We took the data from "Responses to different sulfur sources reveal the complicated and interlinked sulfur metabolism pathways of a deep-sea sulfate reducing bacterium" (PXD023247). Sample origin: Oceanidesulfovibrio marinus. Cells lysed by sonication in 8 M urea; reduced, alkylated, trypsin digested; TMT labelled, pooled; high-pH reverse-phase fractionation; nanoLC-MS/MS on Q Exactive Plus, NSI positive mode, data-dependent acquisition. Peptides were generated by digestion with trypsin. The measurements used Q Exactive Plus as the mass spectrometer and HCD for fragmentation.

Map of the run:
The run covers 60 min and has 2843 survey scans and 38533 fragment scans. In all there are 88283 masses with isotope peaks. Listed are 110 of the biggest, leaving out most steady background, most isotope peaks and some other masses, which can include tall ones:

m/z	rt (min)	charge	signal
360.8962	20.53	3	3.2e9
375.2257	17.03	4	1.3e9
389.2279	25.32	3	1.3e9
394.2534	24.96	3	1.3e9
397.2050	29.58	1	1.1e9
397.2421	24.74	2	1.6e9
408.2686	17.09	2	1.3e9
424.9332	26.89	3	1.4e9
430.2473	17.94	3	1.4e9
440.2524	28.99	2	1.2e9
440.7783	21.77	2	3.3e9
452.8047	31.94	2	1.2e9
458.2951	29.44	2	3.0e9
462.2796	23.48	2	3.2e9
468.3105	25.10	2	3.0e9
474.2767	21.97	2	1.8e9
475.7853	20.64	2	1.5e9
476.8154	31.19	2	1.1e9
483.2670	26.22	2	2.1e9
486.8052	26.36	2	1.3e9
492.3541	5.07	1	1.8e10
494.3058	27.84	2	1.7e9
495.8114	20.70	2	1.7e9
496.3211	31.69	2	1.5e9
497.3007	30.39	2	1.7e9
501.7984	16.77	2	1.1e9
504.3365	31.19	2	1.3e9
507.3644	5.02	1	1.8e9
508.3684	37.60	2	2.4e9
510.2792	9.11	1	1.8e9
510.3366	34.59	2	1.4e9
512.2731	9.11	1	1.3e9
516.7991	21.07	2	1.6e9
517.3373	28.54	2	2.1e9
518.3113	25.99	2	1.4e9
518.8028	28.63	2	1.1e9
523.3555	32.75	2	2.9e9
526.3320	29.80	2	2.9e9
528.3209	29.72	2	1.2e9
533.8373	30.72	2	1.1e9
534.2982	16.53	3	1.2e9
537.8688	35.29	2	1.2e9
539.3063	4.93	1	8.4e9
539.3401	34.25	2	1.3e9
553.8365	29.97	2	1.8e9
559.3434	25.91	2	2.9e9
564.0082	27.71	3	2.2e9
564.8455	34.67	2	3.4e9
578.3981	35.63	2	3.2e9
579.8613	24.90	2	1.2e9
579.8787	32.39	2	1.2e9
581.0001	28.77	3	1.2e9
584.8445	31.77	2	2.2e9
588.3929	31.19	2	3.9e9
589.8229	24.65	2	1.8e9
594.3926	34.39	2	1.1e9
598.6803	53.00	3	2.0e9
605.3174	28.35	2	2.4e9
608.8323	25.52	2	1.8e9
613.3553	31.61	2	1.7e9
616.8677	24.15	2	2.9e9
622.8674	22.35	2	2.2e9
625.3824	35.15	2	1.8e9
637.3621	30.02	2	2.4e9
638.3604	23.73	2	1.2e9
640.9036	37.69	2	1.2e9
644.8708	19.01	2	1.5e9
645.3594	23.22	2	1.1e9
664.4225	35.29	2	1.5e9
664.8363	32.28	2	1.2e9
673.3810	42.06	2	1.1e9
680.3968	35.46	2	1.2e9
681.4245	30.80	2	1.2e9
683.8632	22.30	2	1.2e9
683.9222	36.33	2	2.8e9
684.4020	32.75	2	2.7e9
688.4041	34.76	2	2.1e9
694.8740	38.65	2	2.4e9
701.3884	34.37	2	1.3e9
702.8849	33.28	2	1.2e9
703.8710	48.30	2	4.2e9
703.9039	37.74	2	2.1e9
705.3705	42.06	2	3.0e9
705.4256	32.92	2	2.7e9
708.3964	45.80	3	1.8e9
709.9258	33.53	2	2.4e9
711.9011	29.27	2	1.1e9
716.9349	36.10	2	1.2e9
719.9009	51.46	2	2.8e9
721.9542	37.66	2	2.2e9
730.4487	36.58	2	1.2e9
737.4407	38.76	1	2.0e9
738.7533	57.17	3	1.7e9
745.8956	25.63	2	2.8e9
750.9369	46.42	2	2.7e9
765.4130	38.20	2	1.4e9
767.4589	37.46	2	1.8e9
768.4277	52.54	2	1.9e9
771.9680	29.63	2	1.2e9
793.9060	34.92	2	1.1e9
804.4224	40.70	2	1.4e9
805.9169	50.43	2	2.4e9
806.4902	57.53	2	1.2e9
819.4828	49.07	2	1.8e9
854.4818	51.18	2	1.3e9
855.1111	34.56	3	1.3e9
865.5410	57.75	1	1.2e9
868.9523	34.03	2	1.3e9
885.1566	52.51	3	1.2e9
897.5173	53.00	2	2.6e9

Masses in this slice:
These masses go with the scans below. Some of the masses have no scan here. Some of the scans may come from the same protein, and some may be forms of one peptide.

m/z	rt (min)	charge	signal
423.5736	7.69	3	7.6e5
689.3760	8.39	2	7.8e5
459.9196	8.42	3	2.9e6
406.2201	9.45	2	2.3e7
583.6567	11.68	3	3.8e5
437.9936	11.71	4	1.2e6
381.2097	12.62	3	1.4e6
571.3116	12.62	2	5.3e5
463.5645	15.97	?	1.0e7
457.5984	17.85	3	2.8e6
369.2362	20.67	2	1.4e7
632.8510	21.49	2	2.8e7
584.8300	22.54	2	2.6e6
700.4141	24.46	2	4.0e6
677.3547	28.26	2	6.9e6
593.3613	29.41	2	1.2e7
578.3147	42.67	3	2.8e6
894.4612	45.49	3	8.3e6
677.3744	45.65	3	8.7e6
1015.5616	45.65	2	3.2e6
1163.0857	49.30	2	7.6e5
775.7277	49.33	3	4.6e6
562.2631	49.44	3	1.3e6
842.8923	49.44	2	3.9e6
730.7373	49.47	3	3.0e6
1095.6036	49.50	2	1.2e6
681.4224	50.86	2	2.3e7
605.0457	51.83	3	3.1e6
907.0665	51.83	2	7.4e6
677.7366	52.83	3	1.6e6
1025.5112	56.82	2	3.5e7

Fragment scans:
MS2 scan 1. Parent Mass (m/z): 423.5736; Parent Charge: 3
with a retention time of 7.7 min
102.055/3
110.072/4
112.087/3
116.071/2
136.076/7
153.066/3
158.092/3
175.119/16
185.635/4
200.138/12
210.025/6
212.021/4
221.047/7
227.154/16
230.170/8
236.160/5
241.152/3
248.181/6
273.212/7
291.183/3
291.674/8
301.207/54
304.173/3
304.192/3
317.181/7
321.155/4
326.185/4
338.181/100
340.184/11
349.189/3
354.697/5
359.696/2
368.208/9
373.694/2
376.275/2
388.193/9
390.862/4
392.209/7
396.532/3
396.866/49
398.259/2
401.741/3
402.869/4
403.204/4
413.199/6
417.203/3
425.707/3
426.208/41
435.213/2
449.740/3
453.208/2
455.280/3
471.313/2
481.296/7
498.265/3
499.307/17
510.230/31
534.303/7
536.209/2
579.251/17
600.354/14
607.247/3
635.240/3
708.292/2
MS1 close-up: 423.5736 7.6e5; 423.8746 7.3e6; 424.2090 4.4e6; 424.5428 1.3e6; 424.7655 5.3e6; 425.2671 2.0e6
Match: (+229.16)-RHPDYPVR
Probability correct: 90%
Labelled peaks:
y1: 175.119
y4: 534.303
y6(2+): 373.694
b4(2+): 368.208
b5(2+): 449.740
b6(2+): 498.265
y1-NH3: 158.092
b4-NH3(2+): 359.696
imm(H): 110.072
imm(R-NH3): 112.087
imm(Y): 136.076
whole tag: 230.170

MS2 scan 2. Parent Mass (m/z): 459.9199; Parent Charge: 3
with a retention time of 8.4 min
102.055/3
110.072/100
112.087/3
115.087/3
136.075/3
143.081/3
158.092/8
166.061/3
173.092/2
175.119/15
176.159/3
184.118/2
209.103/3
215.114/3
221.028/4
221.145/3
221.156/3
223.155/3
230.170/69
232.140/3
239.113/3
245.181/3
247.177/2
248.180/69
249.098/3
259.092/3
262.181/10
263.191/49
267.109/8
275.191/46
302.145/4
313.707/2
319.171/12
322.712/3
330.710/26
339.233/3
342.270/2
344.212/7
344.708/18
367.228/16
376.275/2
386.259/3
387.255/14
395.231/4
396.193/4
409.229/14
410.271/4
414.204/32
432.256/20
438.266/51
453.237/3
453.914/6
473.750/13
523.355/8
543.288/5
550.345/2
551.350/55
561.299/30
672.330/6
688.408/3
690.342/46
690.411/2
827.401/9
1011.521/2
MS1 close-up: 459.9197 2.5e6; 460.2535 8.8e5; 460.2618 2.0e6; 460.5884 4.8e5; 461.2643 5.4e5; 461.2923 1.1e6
Match: (+229.16)-HAIHEELSGR
Probability correct: 99%
Labelled peaks:
y1: 175.119
y2: 232.140
y3: 319.171
y4: 432.256
y5: 561.299
y6: 690.342
y7: 827.401
y7(2+): 414.204
y9: 1011.521
b1: 367.228
b1(2+): 184.118
b2: 438.266
b3: 551.350
b4: 688.408
b4(2+): 344.708
b5(2+): 409.229
b6(2+): 473.750
y1-NH3: 158.092
y2-NH3: 215.114
y3-NH3: 302.145
y5-H2O: 543.288
y6-H2O: 672.330
a1: 339.233
a2: 410.271
a3: 523.355
p-H2O(3+): 453.914
int(HE-CO): 239.113
int(HE-H2O): 249.098
int(EE): 259.092
int(HE): 267.109
imm(E): 102.055
imm(H): 110.072
imm(R-NH3): 112.087
whole tag: 230.170

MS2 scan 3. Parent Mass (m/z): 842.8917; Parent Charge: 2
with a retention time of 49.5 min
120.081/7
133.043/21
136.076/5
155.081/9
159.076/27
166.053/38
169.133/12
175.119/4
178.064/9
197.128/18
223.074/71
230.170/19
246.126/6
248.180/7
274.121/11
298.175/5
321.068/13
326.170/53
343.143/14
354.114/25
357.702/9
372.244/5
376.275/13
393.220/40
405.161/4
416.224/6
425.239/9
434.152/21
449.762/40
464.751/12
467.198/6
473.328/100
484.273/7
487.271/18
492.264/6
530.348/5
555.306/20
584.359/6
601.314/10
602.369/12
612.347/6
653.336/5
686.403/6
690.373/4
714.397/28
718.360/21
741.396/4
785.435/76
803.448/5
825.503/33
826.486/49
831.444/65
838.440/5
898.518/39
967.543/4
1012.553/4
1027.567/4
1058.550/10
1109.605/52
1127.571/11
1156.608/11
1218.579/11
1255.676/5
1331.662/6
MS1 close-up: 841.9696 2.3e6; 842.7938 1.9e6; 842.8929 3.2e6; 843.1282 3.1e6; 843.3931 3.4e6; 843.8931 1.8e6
Match: (+229.16)-AADGGLAIC(+57.02)C(+57.02)LMGM(+15.99)
Probability correct: 99%
Labelled peaks:
y1: 166.053
y2: 223.074
y3: 354.114
y4: 467.198
b2: 372.244
b3: 487.271
b5: 601.314
b6: 714.397
b7: 785.435
b8: 898.518
b9: 1058.550
b10: 1218.579
b11: 1331.662
y2-CH4SO: 159.076
a6: 686.403
int(C(+57.02)LM): 405.161
int(IC(+57.02)C(+57.02)): 434.152
imm(C(cam)): 133.043
whole tag: 230.170

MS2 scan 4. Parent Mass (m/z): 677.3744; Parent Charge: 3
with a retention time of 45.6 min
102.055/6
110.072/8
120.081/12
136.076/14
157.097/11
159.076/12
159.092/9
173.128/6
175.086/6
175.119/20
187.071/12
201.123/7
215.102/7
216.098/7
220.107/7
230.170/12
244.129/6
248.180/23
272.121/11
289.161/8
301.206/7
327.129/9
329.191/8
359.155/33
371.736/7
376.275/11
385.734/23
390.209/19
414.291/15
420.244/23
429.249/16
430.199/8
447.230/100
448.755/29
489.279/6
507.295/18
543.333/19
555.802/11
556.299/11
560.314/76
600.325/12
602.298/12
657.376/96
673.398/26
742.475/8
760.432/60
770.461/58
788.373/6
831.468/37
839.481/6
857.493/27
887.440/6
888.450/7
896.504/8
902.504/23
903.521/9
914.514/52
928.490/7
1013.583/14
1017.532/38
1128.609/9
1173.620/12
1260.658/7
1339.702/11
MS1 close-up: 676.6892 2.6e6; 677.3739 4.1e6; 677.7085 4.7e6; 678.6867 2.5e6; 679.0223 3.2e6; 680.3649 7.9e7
Match: (+229.16)-AIENISGVDAASILGTNR
Probability correct: 99%
Labelled peaks:
y1: 175.119
y2: 289.161
y3: 390.209
y4: 447.230
y5: 560.314
y6: 673.398
y7: 760.432
y8: 831.468
y9: 902.504
y10: 1017.532
y12: 1173.620
y13: 1260.658
b1: 301.206
b2: 414.291
b3: 543.333
b4: 657.376
b5: 770.461
b6: 857.493
b7: 914.514
b8: 1013.583
b9: 1128.609
b6-H2O: 839.481
b7-H2O: 896.504
b12-H2O: 1339.702
int(GV): 157.097
int(AS): 159.076
int(IS-CO): 173.128
int(DA): 187.071
int(IS): 201.123
int(VD): 215.102
int(TN): 216.098
int(SGV): 244.129
int(GVD): 272.121
int(SGVD): 359.155
imm(E): 102.055
whole tag: 230.170

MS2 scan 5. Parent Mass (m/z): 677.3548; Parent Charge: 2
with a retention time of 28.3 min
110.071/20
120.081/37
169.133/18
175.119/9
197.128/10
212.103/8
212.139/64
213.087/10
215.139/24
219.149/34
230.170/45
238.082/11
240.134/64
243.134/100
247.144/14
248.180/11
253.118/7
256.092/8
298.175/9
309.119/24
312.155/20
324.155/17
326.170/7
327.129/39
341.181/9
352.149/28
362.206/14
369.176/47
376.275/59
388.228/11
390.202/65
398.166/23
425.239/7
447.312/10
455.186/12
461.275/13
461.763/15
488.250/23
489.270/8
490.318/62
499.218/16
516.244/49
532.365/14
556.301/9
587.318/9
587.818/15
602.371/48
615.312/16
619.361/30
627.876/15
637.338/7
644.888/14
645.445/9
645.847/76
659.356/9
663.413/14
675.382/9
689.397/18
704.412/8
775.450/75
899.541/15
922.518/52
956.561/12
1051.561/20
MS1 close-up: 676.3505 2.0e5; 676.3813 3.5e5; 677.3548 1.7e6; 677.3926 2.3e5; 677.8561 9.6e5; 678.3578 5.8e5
Match: (+42.01)-M(+15.99)LEFVGENK(+229.16)
Probability correct: 90%
Labelled peaks:
y1: 376.275
y2: 490.318
y3: 619.361
y5: 775.450
y5(2+): 388.228
y6: 922.518
y6(2+): 461.763
y7: 1051.561
y4-NH3: 659.356
int(LEF): 390.202
int(LEFV): 489.270
imm(F): 120.081
whole tag: 230.170

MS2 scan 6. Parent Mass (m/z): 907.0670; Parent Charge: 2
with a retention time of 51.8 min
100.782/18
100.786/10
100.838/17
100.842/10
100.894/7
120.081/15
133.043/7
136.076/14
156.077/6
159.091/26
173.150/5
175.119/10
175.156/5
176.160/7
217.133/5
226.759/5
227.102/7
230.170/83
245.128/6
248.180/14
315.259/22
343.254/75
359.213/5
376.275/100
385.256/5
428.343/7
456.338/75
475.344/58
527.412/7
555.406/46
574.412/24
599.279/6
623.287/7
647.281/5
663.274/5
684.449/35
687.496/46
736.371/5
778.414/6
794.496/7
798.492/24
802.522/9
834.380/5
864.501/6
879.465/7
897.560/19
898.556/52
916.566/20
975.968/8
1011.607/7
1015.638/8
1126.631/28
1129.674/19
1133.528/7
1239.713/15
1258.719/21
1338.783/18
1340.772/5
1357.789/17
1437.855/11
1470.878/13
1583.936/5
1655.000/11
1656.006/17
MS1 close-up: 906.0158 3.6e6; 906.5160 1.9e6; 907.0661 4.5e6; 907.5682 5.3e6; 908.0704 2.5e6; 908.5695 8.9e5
Match: (+229.16)-LLVENVNDLVVK(+229.16)
Probability correct: 99%
Labelled peaks:
y1: 376.275
y2: 475.344
y3: 574.412
y4: 687.496
y5: 802.522
y6: 916.566
y7: 1015.638
y8: 1129.674
y9: 1258.719
y10: 1357.789
y11: 1470.878
b1: 343.254
b2: 456.338
b3: 555.406
b4: 684.449
b5: 798.492
b6: 897.560
b7: 1011.607
b8: 1126.631
b9: 1239.713
b10: 1338.783
b11: 1437.855
y10-NH3: 1340.772
a1: 315.259
a2: 428.343
a3: 527.412
p-NH3(2+): 898.556
whole tag: 230.170

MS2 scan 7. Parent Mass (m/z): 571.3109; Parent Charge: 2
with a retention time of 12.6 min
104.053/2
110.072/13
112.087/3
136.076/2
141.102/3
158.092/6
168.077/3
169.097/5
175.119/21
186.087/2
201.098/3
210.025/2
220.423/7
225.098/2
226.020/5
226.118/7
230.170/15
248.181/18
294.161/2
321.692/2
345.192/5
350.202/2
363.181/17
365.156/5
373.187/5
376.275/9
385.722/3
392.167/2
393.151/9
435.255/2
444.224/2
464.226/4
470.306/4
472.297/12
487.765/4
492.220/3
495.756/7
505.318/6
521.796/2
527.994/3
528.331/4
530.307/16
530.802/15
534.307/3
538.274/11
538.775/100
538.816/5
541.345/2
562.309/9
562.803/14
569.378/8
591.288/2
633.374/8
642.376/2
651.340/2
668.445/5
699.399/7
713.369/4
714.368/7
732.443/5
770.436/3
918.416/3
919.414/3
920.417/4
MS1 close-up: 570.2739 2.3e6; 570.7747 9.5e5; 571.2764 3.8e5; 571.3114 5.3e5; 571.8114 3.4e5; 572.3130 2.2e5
Match: QGSHVVLM(+15.99)VR
Probability correct: 99%
Labelled peaks:
y1: 175.119
y4: 534.307
y5: 633.374
y6: 732.443
y7(2+): 435.255
b2: 186.087
y4-CH4SO: 470.306
y5-CH4SO: 569.378
y6-CH4SO: 668.445
b2-H2O: 168.077
b4-H2O: 392.167
b4-NH3: 393.151
b5-NH3: 492.220
b6-NH3: 591.288
a2: 158.092
p-H2O(2+): 562.309
p-NH3(2+): 562.803
imm(M): 104.053
imm(H): 110.072
imm(R-NH3): 112.087

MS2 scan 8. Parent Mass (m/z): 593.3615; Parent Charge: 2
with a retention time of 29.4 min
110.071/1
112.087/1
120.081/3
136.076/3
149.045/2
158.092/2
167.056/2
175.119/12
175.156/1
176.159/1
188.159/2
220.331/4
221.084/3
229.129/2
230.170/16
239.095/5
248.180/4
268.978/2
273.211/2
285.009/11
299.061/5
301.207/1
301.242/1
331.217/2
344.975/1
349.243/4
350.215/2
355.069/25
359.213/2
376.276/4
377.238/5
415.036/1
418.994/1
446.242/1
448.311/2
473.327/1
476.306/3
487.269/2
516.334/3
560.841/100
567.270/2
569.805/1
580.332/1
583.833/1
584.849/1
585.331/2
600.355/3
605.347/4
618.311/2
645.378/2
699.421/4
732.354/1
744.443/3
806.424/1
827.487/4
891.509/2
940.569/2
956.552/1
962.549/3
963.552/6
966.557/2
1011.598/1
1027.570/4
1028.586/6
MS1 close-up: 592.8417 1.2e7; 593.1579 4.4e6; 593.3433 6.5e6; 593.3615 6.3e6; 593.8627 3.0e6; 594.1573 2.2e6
Match: (+229.16)-EQLVQLAR
Probability correct: 90%
Labelled peaks:
y1: 175.119
b1: 359.213
b2: 487.269
b3: 600.355
b4: 699.421
b5: 827.487
b6: 940.569
b7: 1011.598
y1-NH3: 158.092
y2-NH3: 229.129
a1: 331.217
p-NH3(2+): 584.849
imm(R-NH3): 112.087
whole tag: 230.170

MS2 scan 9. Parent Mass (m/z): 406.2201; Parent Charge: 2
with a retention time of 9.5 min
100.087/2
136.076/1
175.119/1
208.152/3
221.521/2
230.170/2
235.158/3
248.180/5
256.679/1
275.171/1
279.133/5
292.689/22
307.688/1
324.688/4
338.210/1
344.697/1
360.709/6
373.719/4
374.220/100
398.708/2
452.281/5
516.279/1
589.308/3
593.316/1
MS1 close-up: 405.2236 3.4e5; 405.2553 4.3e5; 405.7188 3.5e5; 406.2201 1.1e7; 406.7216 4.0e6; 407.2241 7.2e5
Match: unassigned

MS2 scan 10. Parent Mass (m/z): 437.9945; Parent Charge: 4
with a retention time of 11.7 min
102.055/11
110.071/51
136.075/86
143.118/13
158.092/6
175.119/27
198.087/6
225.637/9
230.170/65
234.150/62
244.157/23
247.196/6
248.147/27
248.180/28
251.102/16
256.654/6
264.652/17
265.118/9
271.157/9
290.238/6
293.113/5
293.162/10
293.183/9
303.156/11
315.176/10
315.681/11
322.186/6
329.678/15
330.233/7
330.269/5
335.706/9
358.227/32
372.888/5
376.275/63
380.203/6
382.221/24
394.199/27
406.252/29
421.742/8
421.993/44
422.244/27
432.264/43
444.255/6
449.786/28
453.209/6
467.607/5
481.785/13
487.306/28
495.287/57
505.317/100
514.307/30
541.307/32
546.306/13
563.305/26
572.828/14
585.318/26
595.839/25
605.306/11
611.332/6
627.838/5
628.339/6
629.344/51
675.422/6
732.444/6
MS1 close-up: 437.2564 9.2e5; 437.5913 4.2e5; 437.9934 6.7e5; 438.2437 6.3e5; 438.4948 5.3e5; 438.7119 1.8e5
Match: (+229.16)-QHYEK(+229.16)PSVM(+15.99)R
Probability correct: 99%
Labelled peaks:
y1: 175.119
y5: 605.306
y5(2+): 303.156
y6(2+): 481.785
y7(2+): 546.306
y8(2+): 627.838
b1: 358.227
b2: 495.287
b2(2+): 248.147
b3(2+): 329.678
b4(2+): 394.199
b5(2+): 572.828
b5(3+): 382.221
y1-NH3: 158.092
y4-CH4SO: 444.255
y5-CH4SO: 541.307
y5-CH4SO(2+): 271.157
y6-CH4SO(2+): 449.786
y7-CH4SO(2+): 514.307
y8-CH4SO(2+): 595.839
a1: 330.233
p-CH4SO(4+): 421.993
imm(E): 102.055
imm(H): 110.071
imm(Y): 136.075
whole tag: 230.170
p-CH4SO(4+) isotope: 422.244
y8(2+) isotope: 628.339

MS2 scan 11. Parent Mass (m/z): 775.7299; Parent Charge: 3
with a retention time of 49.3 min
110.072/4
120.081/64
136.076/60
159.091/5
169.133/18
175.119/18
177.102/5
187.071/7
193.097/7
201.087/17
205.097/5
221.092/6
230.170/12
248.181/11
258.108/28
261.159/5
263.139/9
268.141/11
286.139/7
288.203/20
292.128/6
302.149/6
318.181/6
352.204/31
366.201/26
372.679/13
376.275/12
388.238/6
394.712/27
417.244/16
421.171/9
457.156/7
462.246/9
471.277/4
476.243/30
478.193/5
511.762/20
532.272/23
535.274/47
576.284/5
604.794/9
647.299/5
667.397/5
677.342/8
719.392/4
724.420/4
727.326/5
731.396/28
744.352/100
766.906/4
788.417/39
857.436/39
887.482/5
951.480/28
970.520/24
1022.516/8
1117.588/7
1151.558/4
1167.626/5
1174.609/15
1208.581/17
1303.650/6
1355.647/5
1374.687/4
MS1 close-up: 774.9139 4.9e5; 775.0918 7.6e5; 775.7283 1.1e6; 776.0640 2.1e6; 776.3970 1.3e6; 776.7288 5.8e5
Match: (+229.16)-SAM(+15.99)PVGYAEGFLLPDDEIR
Probability correct: 99%
Labelled peaks:
y1: 175.119
y2: 288.203
y3: 417.244
y4: 532.272
y5: 647.299
y6: 744.352
y6(2+): 372.679
y7: 857.436
y8: 970.520
y9: 1117.588
y10: 1174.609
y11: 1303.650
y12: 1374.687
b2: 388.238
b3: 535.274
b5: 731.396
b6: 788.417
b7: 951.480
b8: 1022.516
b9: 1151.558
b10: 1208.581
b11: 1355.647
y6-NH3: 727.326
b3-CH4SO: 471.277
b5-CH4SO: 667.397
b6-CH4SO: 724.420
b7-CH4SO: 887.482
int(GF-CO): 177.102
int(EG): 187.071
int(GY-CO): 193.097
int(AE): 201.087
int(GF): 205.097
int(GY): 221.092
int(AEG): 258.108
int(FL): 261.159
int(GYA): 292.128
int(GFL): 318.181
int(GYAE): 421.171
int(PDDE): 457.156
imm(F): 120.081
imm(Y): 136.076
whole tag: 230.170

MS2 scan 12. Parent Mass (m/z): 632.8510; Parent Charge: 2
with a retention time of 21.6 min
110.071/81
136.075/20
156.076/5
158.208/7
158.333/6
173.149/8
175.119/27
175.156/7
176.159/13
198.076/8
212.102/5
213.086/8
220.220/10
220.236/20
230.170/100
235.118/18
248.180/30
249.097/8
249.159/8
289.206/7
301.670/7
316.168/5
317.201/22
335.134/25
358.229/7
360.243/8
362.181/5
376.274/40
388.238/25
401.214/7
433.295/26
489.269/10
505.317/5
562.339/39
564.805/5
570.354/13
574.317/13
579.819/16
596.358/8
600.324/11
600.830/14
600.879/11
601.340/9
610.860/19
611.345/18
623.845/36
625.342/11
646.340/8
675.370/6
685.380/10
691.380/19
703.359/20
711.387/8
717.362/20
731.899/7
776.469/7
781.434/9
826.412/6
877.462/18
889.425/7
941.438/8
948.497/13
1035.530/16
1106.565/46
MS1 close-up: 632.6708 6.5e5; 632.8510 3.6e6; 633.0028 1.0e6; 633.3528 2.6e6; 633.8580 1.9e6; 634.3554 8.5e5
Match: (+229.16)-SAWEGEK(+229.16)
Probability correct: 99%
Labelled peaks:
y1: 376.274
y2: 505.317
y3: 562.339
y4: 691.380
y5: 877.462
y6: 948.497
b1: 317.201
b2: 388.238
b3: 574.317
b4: 703.359
b6: 889.425
a1: 289.206
a2: 360.243
p-H2O(2+): 623.845
whole tag: 230.170

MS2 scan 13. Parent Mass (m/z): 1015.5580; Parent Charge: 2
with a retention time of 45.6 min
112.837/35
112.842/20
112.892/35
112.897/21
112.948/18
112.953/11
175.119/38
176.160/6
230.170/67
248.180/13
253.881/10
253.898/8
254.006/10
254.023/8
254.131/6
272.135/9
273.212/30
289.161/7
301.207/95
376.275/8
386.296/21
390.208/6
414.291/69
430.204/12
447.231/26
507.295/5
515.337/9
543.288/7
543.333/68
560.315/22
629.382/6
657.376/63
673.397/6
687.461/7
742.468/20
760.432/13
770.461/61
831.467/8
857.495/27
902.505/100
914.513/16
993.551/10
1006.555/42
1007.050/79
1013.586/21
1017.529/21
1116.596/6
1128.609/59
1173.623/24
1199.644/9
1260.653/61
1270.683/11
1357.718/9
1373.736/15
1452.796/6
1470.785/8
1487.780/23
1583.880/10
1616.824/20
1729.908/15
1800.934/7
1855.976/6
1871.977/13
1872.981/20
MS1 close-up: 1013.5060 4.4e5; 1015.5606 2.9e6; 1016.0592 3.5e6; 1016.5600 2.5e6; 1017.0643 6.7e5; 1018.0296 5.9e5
Same neutral mass as scan 4, in a different charge state and at about the same time. Recurring here: scan 4's y5, y6, y7, y8, y9, y10, y12 and y13.
Match: (+229.16)-AIENISGVDAASILGTNR
Probability correct: 99%
Labelled peaks:
y1: 175.119
y2: 289.161
y3: 390.208
y4: 447.231
y5: 560.315
y6: 673.397
y7: 760.432
y8: 831.467
y9: 902.505
y10: 1017.529
y11: 1116.596
y12: 1173.623
y13: 1260.653
y14: 1373.736
y15: 1487.780
y16: 1616.824
y17: 1729.908
b1: 301.207
b2: 414.291
b3: 543.333
b4: 657.376
b5: 770.461
b6: 857.495
b7: 914.513
b8: 1013.586
b9: 1128.609
b10: 1199.644
b11: 1270.683
b12: 1357.718
b14: 1583.880
y2-NH3: 272.135
y4-NH3: 430.204
y5-NH3: 543.288
b13-H2O: 1452.796
a1: 273.212
a2: 386.296
a3: 515.337
a4: 629.382
a5: 742.468
p-H2O(2+): 1006.555
p-NH3(2+): 1007.050
whole tag: 230.170

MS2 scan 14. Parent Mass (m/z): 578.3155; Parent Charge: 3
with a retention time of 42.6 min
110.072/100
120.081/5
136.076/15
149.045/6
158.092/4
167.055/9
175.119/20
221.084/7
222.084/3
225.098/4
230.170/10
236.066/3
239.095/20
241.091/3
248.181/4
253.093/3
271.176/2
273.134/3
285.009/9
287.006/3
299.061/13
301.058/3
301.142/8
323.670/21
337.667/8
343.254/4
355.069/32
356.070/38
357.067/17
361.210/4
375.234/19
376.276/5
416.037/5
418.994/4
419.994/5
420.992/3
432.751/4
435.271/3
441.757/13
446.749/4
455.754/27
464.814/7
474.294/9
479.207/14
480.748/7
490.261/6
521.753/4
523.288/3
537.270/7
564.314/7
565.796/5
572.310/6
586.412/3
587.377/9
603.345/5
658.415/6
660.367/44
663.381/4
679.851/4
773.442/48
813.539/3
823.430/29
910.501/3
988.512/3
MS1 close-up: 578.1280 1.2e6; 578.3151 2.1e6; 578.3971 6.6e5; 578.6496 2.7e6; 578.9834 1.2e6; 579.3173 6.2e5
Match: (+229.16)-MLLADHYGLDSLR
Probability correct: 99%
Labelled peaks:
y1: 175.119
y3: 375.234
y4: 490.261
y5: 603.345
y6: 660.367
y7: 823.430
y8(2+): 480.748
b1: 361.210
b2: 474.294
b3: 587.377
b4: 658.415
b5: 773.442
b6: 910.501
b6(2+): 455.754
b8(2+): 565.796
b10(2+): 679.851
y1-NH3: 158.092
y2-NH3: 271.176
b6-H2O(2+): 446.749
p-H2O(3+): 572.310
int(DH-CO): 225.098
int(DH): 253.093
imm(H): 110.072
imm(Y): 136.076
whole tag: 230.170

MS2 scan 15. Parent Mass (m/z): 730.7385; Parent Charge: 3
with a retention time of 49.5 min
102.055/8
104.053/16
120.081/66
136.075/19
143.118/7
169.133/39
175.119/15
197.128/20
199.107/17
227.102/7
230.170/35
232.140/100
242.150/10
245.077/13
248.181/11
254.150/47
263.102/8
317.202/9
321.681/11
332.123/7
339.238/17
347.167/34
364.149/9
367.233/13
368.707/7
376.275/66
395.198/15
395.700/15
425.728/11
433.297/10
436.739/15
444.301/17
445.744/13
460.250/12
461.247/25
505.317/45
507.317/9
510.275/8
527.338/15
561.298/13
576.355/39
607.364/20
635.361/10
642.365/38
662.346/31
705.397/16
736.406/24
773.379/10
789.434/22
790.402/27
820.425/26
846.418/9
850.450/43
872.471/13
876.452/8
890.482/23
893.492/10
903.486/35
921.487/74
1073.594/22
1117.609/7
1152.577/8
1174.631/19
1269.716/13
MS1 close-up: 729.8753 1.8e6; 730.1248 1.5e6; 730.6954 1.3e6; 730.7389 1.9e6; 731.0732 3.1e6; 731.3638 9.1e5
Match: (+229.16)-TLYENAPVGILQTTLN(+0.98)GR
Probability correct: 99%
Labelled peaks:
y1: 175.119
y2: 232.140
y3: 347.167
y4: 460.250
y5: 561.298
y6: 662.346
y7: 790.402
y8: 903.486
y10: 1073.594
y12: 1269.716
y12(2+): 635.361
b2: 444.301
b3: 607.364
b4: 736.406
b5: 850.450
b6: 921.487
b8: 1117.609
b9: 1174.631
y7-NH3: 773.379
a6: 893.492
int(PV-CO): 169.133
int(PV): 197.128
int(LQ): 242.150
int(PVG): 254.150
int(PVGI): 367.233
imm(E): 102.055
imm(Y): 136.075
whole tag: 230.170

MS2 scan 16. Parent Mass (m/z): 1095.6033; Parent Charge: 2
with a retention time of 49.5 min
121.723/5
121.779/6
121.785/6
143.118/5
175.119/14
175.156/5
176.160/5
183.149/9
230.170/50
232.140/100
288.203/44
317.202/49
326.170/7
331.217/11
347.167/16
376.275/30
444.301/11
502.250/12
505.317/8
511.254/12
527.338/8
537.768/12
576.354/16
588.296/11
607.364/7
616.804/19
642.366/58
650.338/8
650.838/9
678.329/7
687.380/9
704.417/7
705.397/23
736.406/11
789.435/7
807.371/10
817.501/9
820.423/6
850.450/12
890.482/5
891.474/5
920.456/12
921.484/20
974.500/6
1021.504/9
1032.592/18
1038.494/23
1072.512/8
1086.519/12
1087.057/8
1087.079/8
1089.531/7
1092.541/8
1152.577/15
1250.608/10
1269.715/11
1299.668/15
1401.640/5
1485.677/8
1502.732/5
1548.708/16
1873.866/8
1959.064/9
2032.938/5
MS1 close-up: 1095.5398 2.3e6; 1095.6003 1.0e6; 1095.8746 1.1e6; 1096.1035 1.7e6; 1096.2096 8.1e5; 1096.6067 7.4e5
Same neutral mass as scan 15, in a different charge state and at about the same time. Shared peaks include that scan's b3, b4, b5, b6, y1, y2, y3 and y12.
Match: (+229.16)-TLYENAPVGILQTTLN(+0.98)GR
Probability correct: 99%
Labelled peaks:
y1: 175.119
y2: 232.140
y3: 347.167
y12: 1269.715
b1: 331.217
b2: 444.301
b3: 607.364
b4: 736.406
b5: 850.450
b6: 921.484
b16: 1959.064
p-NH3(2+): 1087.079
whole tag: 230.170

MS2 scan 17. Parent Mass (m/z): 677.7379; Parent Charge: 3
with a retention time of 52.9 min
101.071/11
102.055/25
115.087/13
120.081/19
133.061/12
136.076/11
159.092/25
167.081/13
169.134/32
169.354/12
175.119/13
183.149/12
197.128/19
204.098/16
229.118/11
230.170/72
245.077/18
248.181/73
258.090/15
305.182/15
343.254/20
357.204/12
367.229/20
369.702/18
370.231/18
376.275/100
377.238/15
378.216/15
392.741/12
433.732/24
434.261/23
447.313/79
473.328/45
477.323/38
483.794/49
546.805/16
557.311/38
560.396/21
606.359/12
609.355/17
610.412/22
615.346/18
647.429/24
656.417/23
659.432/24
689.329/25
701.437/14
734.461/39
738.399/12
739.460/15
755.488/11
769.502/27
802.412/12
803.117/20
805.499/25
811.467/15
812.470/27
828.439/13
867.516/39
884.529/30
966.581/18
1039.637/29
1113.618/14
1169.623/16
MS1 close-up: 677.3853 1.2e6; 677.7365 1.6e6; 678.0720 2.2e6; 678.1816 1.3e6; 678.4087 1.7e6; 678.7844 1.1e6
Match: (+229.16)-LPGLEQVM(+15.99)IASSLAK(+229.16)
Probability correct: 99%
Labelled peaks:
y1: 376.275
y2: 447.313
y3: 560.396
y4: 647.429
y5: 734.461
y6: 805.499
b1: 343.254
b4: 610.412
b5: 739.460
b6: 867.516
b7: 966.581
b8: 1113.618
imm(Q): 101.071
imm(E): 102.055
whole tag: 230.170

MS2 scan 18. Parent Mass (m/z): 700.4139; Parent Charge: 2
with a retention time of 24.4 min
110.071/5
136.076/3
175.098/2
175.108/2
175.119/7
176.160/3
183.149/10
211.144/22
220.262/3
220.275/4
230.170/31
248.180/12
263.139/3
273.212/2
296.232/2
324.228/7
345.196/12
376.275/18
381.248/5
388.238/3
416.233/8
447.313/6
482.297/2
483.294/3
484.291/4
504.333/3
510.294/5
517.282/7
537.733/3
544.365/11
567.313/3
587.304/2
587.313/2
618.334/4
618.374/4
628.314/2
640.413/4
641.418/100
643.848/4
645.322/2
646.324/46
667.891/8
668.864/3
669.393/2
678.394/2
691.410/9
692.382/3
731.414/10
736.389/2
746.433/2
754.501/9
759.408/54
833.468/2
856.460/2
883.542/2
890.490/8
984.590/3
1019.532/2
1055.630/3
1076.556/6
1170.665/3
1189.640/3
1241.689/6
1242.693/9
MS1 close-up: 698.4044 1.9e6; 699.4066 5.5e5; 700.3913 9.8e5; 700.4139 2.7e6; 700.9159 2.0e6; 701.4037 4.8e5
Match: (+229.16)-DATEIPPAK(+229.16)
Probability correct: 99%
Labelled peaks:
y1: 376.275
y2: 447.313
y3: 544.365
y4: 641.418
y5: 754.501
y6: 883.542
y7: 984.590
y8: 1055.630
b1: 345.196
b2: 416.233
b3: 517.282
b4: 646.324
b5: 759.408
b6: 856.460
y7-NH3(2+): 484.291
b4-H2O: 628.314
a2: 388.238
a5: 731.414
p-H2O(2+): 691.410
int(IP-CO): 183.149
int(IP): 211.144
whole tag: 230.170

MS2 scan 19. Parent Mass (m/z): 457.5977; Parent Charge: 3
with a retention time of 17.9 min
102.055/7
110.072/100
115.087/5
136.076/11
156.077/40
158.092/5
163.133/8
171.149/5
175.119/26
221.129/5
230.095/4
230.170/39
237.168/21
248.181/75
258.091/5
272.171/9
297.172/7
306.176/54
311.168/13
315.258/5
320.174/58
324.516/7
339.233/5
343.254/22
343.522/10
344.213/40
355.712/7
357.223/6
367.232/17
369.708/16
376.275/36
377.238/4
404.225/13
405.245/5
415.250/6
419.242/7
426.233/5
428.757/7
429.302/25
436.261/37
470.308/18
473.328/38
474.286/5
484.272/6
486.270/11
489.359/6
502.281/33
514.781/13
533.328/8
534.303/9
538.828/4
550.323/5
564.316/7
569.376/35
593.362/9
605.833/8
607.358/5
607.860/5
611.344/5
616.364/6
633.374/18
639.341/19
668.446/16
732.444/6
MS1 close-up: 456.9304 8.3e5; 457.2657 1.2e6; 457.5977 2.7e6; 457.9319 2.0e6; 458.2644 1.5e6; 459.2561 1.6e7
Compared with scan 7, this peptide measures about 229.16 Da heavier. Recurring here: that scan's y1, y4, y5 and y6. Moved by the same mass: scan 7's b2 to 415.250.
Match: (+229.16)-QGSHVVLM(+15.99)VR
Probability correct: 99%
Labelled peaks:
y1: 175.119
y4: 534.303
y5: 633.374
y6: 732.444
b2: 415.250
b3: 502.281
b4: 639.341
b4(2+): 320.174
b5(2+): 369.708
b6(2+): 419.242
y1-NH3: 158.092
y3-CH4SO: 357.223
y4-CH4SO: 470.308
y5-CH4SO: 569.376
y6-CH4SO: 668.446
b3-H2O: 484.272
b4-H2O(2+): 311.168
a3: 474.286
a4: 611.344
p-CH4SO(3+): 436.261
imm(H): 110.072
whole tag: 230.170

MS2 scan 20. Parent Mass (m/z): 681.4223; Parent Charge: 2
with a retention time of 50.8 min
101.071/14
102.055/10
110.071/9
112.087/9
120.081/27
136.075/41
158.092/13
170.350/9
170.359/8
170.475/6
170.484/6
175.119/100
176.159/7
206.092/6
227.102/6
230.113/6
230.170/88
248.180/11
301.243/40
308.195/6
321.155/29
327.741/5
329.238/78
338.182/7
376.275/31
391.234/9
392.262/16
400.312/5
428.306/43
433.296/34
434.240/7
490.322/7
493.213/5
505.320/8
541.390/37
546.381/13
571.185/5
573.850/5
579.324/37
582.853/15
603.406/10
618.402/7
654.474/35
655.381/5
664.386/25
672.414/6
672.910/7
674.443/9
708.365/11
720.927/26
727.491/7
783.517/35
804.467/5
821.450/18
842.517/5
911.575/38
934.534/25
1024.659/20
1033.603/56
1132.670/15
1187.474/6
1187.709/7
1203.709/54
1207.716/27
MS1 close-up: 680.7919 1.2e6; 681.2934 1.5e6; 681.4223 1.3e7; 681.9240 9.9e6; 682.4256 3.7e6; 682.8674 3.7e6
Match: (+229.16)-VVLLEQLYR
Probability correct: 99%
Labelled peaks:
y1: 175.119
y2: 338.182
y4: 579.324
y5: 708.365
y6: 821.450
y7: 934.534
y8: 1033.603
b1: 329.238
b2: 428.306
b3: 541.390
b4: 654.474
b5: 783.517
b6: 911.575
b7: 1024.659
y1-NH3: 158.092
y2-NH3: 321.155
y3-NH3: 434.240
a1: 301.243
a2: 400.312
p-H2O(2+): 672.414
p-NH3(2+): 672.910
imm(Q): 101.071
imm(E): 102.055
imm(R-NH3): 112.087
imm(Y): 136.075
whole tag: 230.170

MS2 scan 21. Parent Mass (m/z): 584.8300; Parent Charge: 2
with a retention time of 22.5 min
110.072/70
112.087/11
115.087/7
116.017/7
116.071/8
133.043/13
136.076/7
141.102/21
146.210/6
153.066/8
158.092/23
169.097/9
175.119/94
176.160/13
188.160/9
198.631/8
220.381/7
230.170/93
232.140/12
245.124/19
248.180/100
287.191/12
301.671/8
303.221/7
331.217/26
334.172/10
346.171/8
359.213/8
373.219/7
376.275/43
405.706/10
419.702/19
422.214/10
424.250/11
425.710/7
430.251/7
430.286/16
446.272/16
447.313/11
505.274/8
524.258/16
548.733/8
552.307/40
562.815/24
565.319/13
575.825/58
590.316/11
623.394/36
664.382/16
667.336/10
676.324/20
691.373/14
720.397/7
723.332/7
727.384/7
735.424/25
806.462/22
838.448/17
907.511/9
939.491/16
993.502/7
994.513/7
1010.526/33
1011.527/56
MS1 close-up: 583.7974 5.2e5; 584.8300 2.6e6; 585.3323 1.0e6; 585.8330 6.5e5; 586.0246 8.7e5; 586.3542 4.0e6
Match: (+229.16)-TFSVAATSR
Probability correct: 99%
Labelled peaks:
y1: 175.119
y5: 505.274
y7: 691.373
y8: 838.448
b1: 331.217
b3: 565.319
b4: 664.382
b5: 735.424
b6: 806.462
b7: 907.511
y1-NH3: 158.092
y2-NH3: 245.124
y3-NH3: 346.171
a1: 303.221
p-H2O(2+): 575.825
imm(R-NH3): 112.087
whole tag: 230.170

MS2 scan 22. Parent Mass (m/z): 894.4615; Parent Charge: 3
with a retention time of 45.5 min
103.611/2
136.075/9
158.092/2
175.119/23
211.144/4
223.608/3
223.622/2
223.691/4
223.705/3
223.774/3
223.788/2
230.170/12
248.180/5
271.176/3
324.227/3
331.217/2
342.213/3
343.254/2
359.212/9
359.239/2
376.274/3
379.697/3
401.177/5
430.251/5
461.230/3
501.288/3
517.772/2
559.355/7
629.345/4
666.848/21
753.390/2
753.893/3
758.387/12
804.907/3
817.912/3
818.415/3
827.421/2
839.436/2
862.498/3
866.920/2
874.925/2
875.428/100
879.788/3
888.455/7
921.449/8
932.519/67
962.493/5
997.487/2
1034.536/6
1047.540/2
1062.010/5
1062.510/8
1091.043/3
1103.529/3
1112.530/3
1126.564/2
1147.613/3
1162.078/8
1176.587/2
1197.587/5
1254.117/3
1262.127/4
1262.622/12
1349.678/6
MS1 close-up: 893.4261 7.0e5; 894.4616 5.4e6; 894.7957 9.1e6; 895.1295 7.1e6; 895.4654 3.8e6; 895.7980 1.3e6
Match: (+229.16)-EAAQEYILSDREDPFETVALR
Probability correct: 99%
Labelled peaks:
y1: 175.119
y3: 359.239
y5: 559.355
y8: 932.519
y9: 1047.540
y10: 1176.587
y11(2+): 666.848
y16(2+): 962.493
y18(2+): 1091.043
y19(2+): 1126.564
b1: 359.212
b2: 430.251
b3: 501.288
b4: 629.345
b5: 758.387
b6: 921.449
b7: 1034.536
b8: 1147.613
b10: 1349.678
b11(2+): 753.390
b12(2+): 817.912
b13(2+): 875.428
b15(2+): 997.487
b16(2+): 1062.010
b17(2+): 1112.530
b19(2+): 1197.587
b20(2+): 1254.117
y1-NH3: 158.092
y2-NH3: 271.176
y3-NH3: 342.213
b13-NH3(2+): 866.920
b17-H2O(2+): 1103.529
a1: 331.217
p-H2O(3+): 888.455
int(DRE): 401.177
imm(Y): 136.075
whole tag: 230.170
b11(2+) isotope: 753.893
b12(2+) isotope: 818.415
b16(2+) isotope: 1062.510

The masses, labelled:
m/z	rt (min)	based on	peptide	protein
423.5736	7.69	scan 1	(+229.16)-RHPDYPVR	mqnA
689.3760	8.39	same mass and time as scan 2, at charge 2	(+229.16)-HAIHEELSGR	Phosphoenolpyruvate synthase (A0ABX6NI22)
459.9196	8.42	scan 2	(+229.16)-HAIHEELSGR	Phosphoenolpyruvate synthase (A0ABX6NI22)
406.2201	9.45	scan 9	unknown	-
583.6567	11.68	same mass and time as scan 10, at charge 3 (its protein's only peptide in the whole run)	(+229.16)-QHYEK(+229.16)PSVM(+15.99)R	rpsU (rests on one peptide)
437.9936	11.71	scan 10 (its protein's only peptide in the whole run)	(+229.16)-QHYEK(+229.16)PSVM(+15.99)R	rpsU (rests on one peptide)
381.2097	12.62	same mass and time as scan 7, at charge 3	QGSHVVLM(+15.99)VR	Anti-sigma factor antagonist (A0A6P1ZNU3)
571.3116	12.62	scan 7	QGSHVVLM(+15.99)VR	Anti-sigma factor antagonist (A0A6P1ZNU3)
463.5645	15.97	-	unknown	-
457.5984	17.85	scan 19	(+229.16)-QGSHVVLM(+15.99)VR	Anti-sigma factor antagonist (A0A6P1ZNU3)
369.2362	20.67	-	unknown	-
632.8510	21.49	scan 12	(+229.16)-SAWEGEK(+229.16)	rlmH
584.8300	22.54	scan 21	(+229.16)-TFSVAATSR	Phosphoenolpyruvate synthase (A0ABX6NI22)
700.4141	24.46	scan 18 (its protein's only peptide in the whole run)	(+229.16)-DATEIPPAK(+229.16)	ABC transporter ATP-binding protein (A0A6P1ZG30) (rests on one peptide)
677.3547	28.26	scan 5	(+42.01)-M(+15.99)LEFVGENK(+229.16)	Anti-sigma factor antagonist (A0A6P1ZNU3)
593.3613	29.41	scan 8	(+229.16)-EQLVQLAR	Phosphoenolpyruvate synthase (A0ABX6NI22)
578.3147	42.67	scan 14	(+229.16)-MLLADHYGLDSLR	mqnA
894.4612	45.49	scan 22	(+229.16)-EAAQEYILSDREDPFETVALR	histidine kinase (A0ABX6NKQ4)
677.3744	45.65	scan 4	(+229.16)-AIENISGVDAASILGTNR	histidine kinase (A0ABX6NKQ4)
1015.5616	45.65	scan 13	(+229.16)-AIENISGVDAASILGTNR	histidine kinase (A0ABX6NKQ4)
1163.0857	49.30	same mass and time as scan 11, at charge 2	(+229.16)-SAM(+15.99)PVGYAEGFLLPDDEIR	Molybdopterin adenylyltransferase (A0A6P1ZM72)
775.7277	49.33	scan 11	(+229.16)-SAM(+15.99)PVGYAEGFLLPDDEIR	Molybdopterin adenylyltransferase (A0A6P1ZM72)
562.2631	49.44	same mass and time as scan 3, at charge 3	(+229.16)-AADGGLAIC(+57.02)C(+57.02)LMGM(+15.99)	Anti-sigma factor antagonist (A0A6P1ZNU3)
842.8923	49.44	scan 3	(+229.16)-AADGGLAIC(+57.02)C(+57.02)LMGM(+15.99)	Anti-sigma factor antagonist (A0A6P1ZNU3)
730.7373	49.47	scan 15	(+229.16)-TLYENAPVGILQTTLN(+0.98)GR	histidine kinase (A0ABX6NKQ4)
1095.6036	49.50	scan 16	(+229.16)-TLYENAPVGILQTTLN(+0.98)GR	histidine kinase (A0ABX6NKQ4)
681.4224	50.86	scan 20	(+229.16)-VVLLEQLYR	rlmH
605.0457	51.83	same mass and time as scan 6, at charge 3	(+229.16)-LLVENVNDLVVK(+229.16)	histidine kinase (A0ABX6NKQ4)
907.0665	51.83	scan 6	(+229.16)-LLVENVNDLVVK(+229.16)	histidine kinase (A0ABX6NKQ4)
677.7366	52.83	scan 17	(+229.16)-LPGLEQVM(+15.99)IASSLAK(+229.16)	Molybdopterin adenylyltransferase (A0A6P1ZM72)
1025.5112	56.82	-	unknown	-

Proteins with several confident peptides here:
- Scans 1 and 14: 2 peptides of Chorismate dehydratase (mqnA, A0ABX6NH79). These scans cover residues 127-139 and 170-177 of its 290 residues.
- Scans 2, 8 and 21: 3 peptides of Phosphoenolpyruvate synthase (E8L03_12545, A0ABX6NI22). These scans cover residues 98-107, 394-401 and 711-719 of its 868 residues.
- Scans 3, 5, 7 and 19: 3 peptides of Anti-sigma factor antagonist (DQK91_04905, A0A6P1ZNU3). These scans cover residues 1-19 and 72-85 of its 111 residues.
- Scans 4, 6, 13, 15, 16 and 22: 4 peptides of histidine kinase (E8L03_18535, A0ABX6NKQ4). These scans cover residues 198-215, 367-387, 436-447 and 686-703 of its 1316 residues.
- Scans 11 and 17: 2 peptides of Molybdopterin adenylyltransferase (DQK91_01535, A0A6P1ZM72). These scans cover residues 102-120 and 163-177 of its 234 residues.
- Scans 12 and 20: 2 peptides of Ribosomal RNA large subunit methyltransferase H (rlmH, A0ABX6NCR4). These scans cover residues 52-58 and 135-143 of its 156 residues.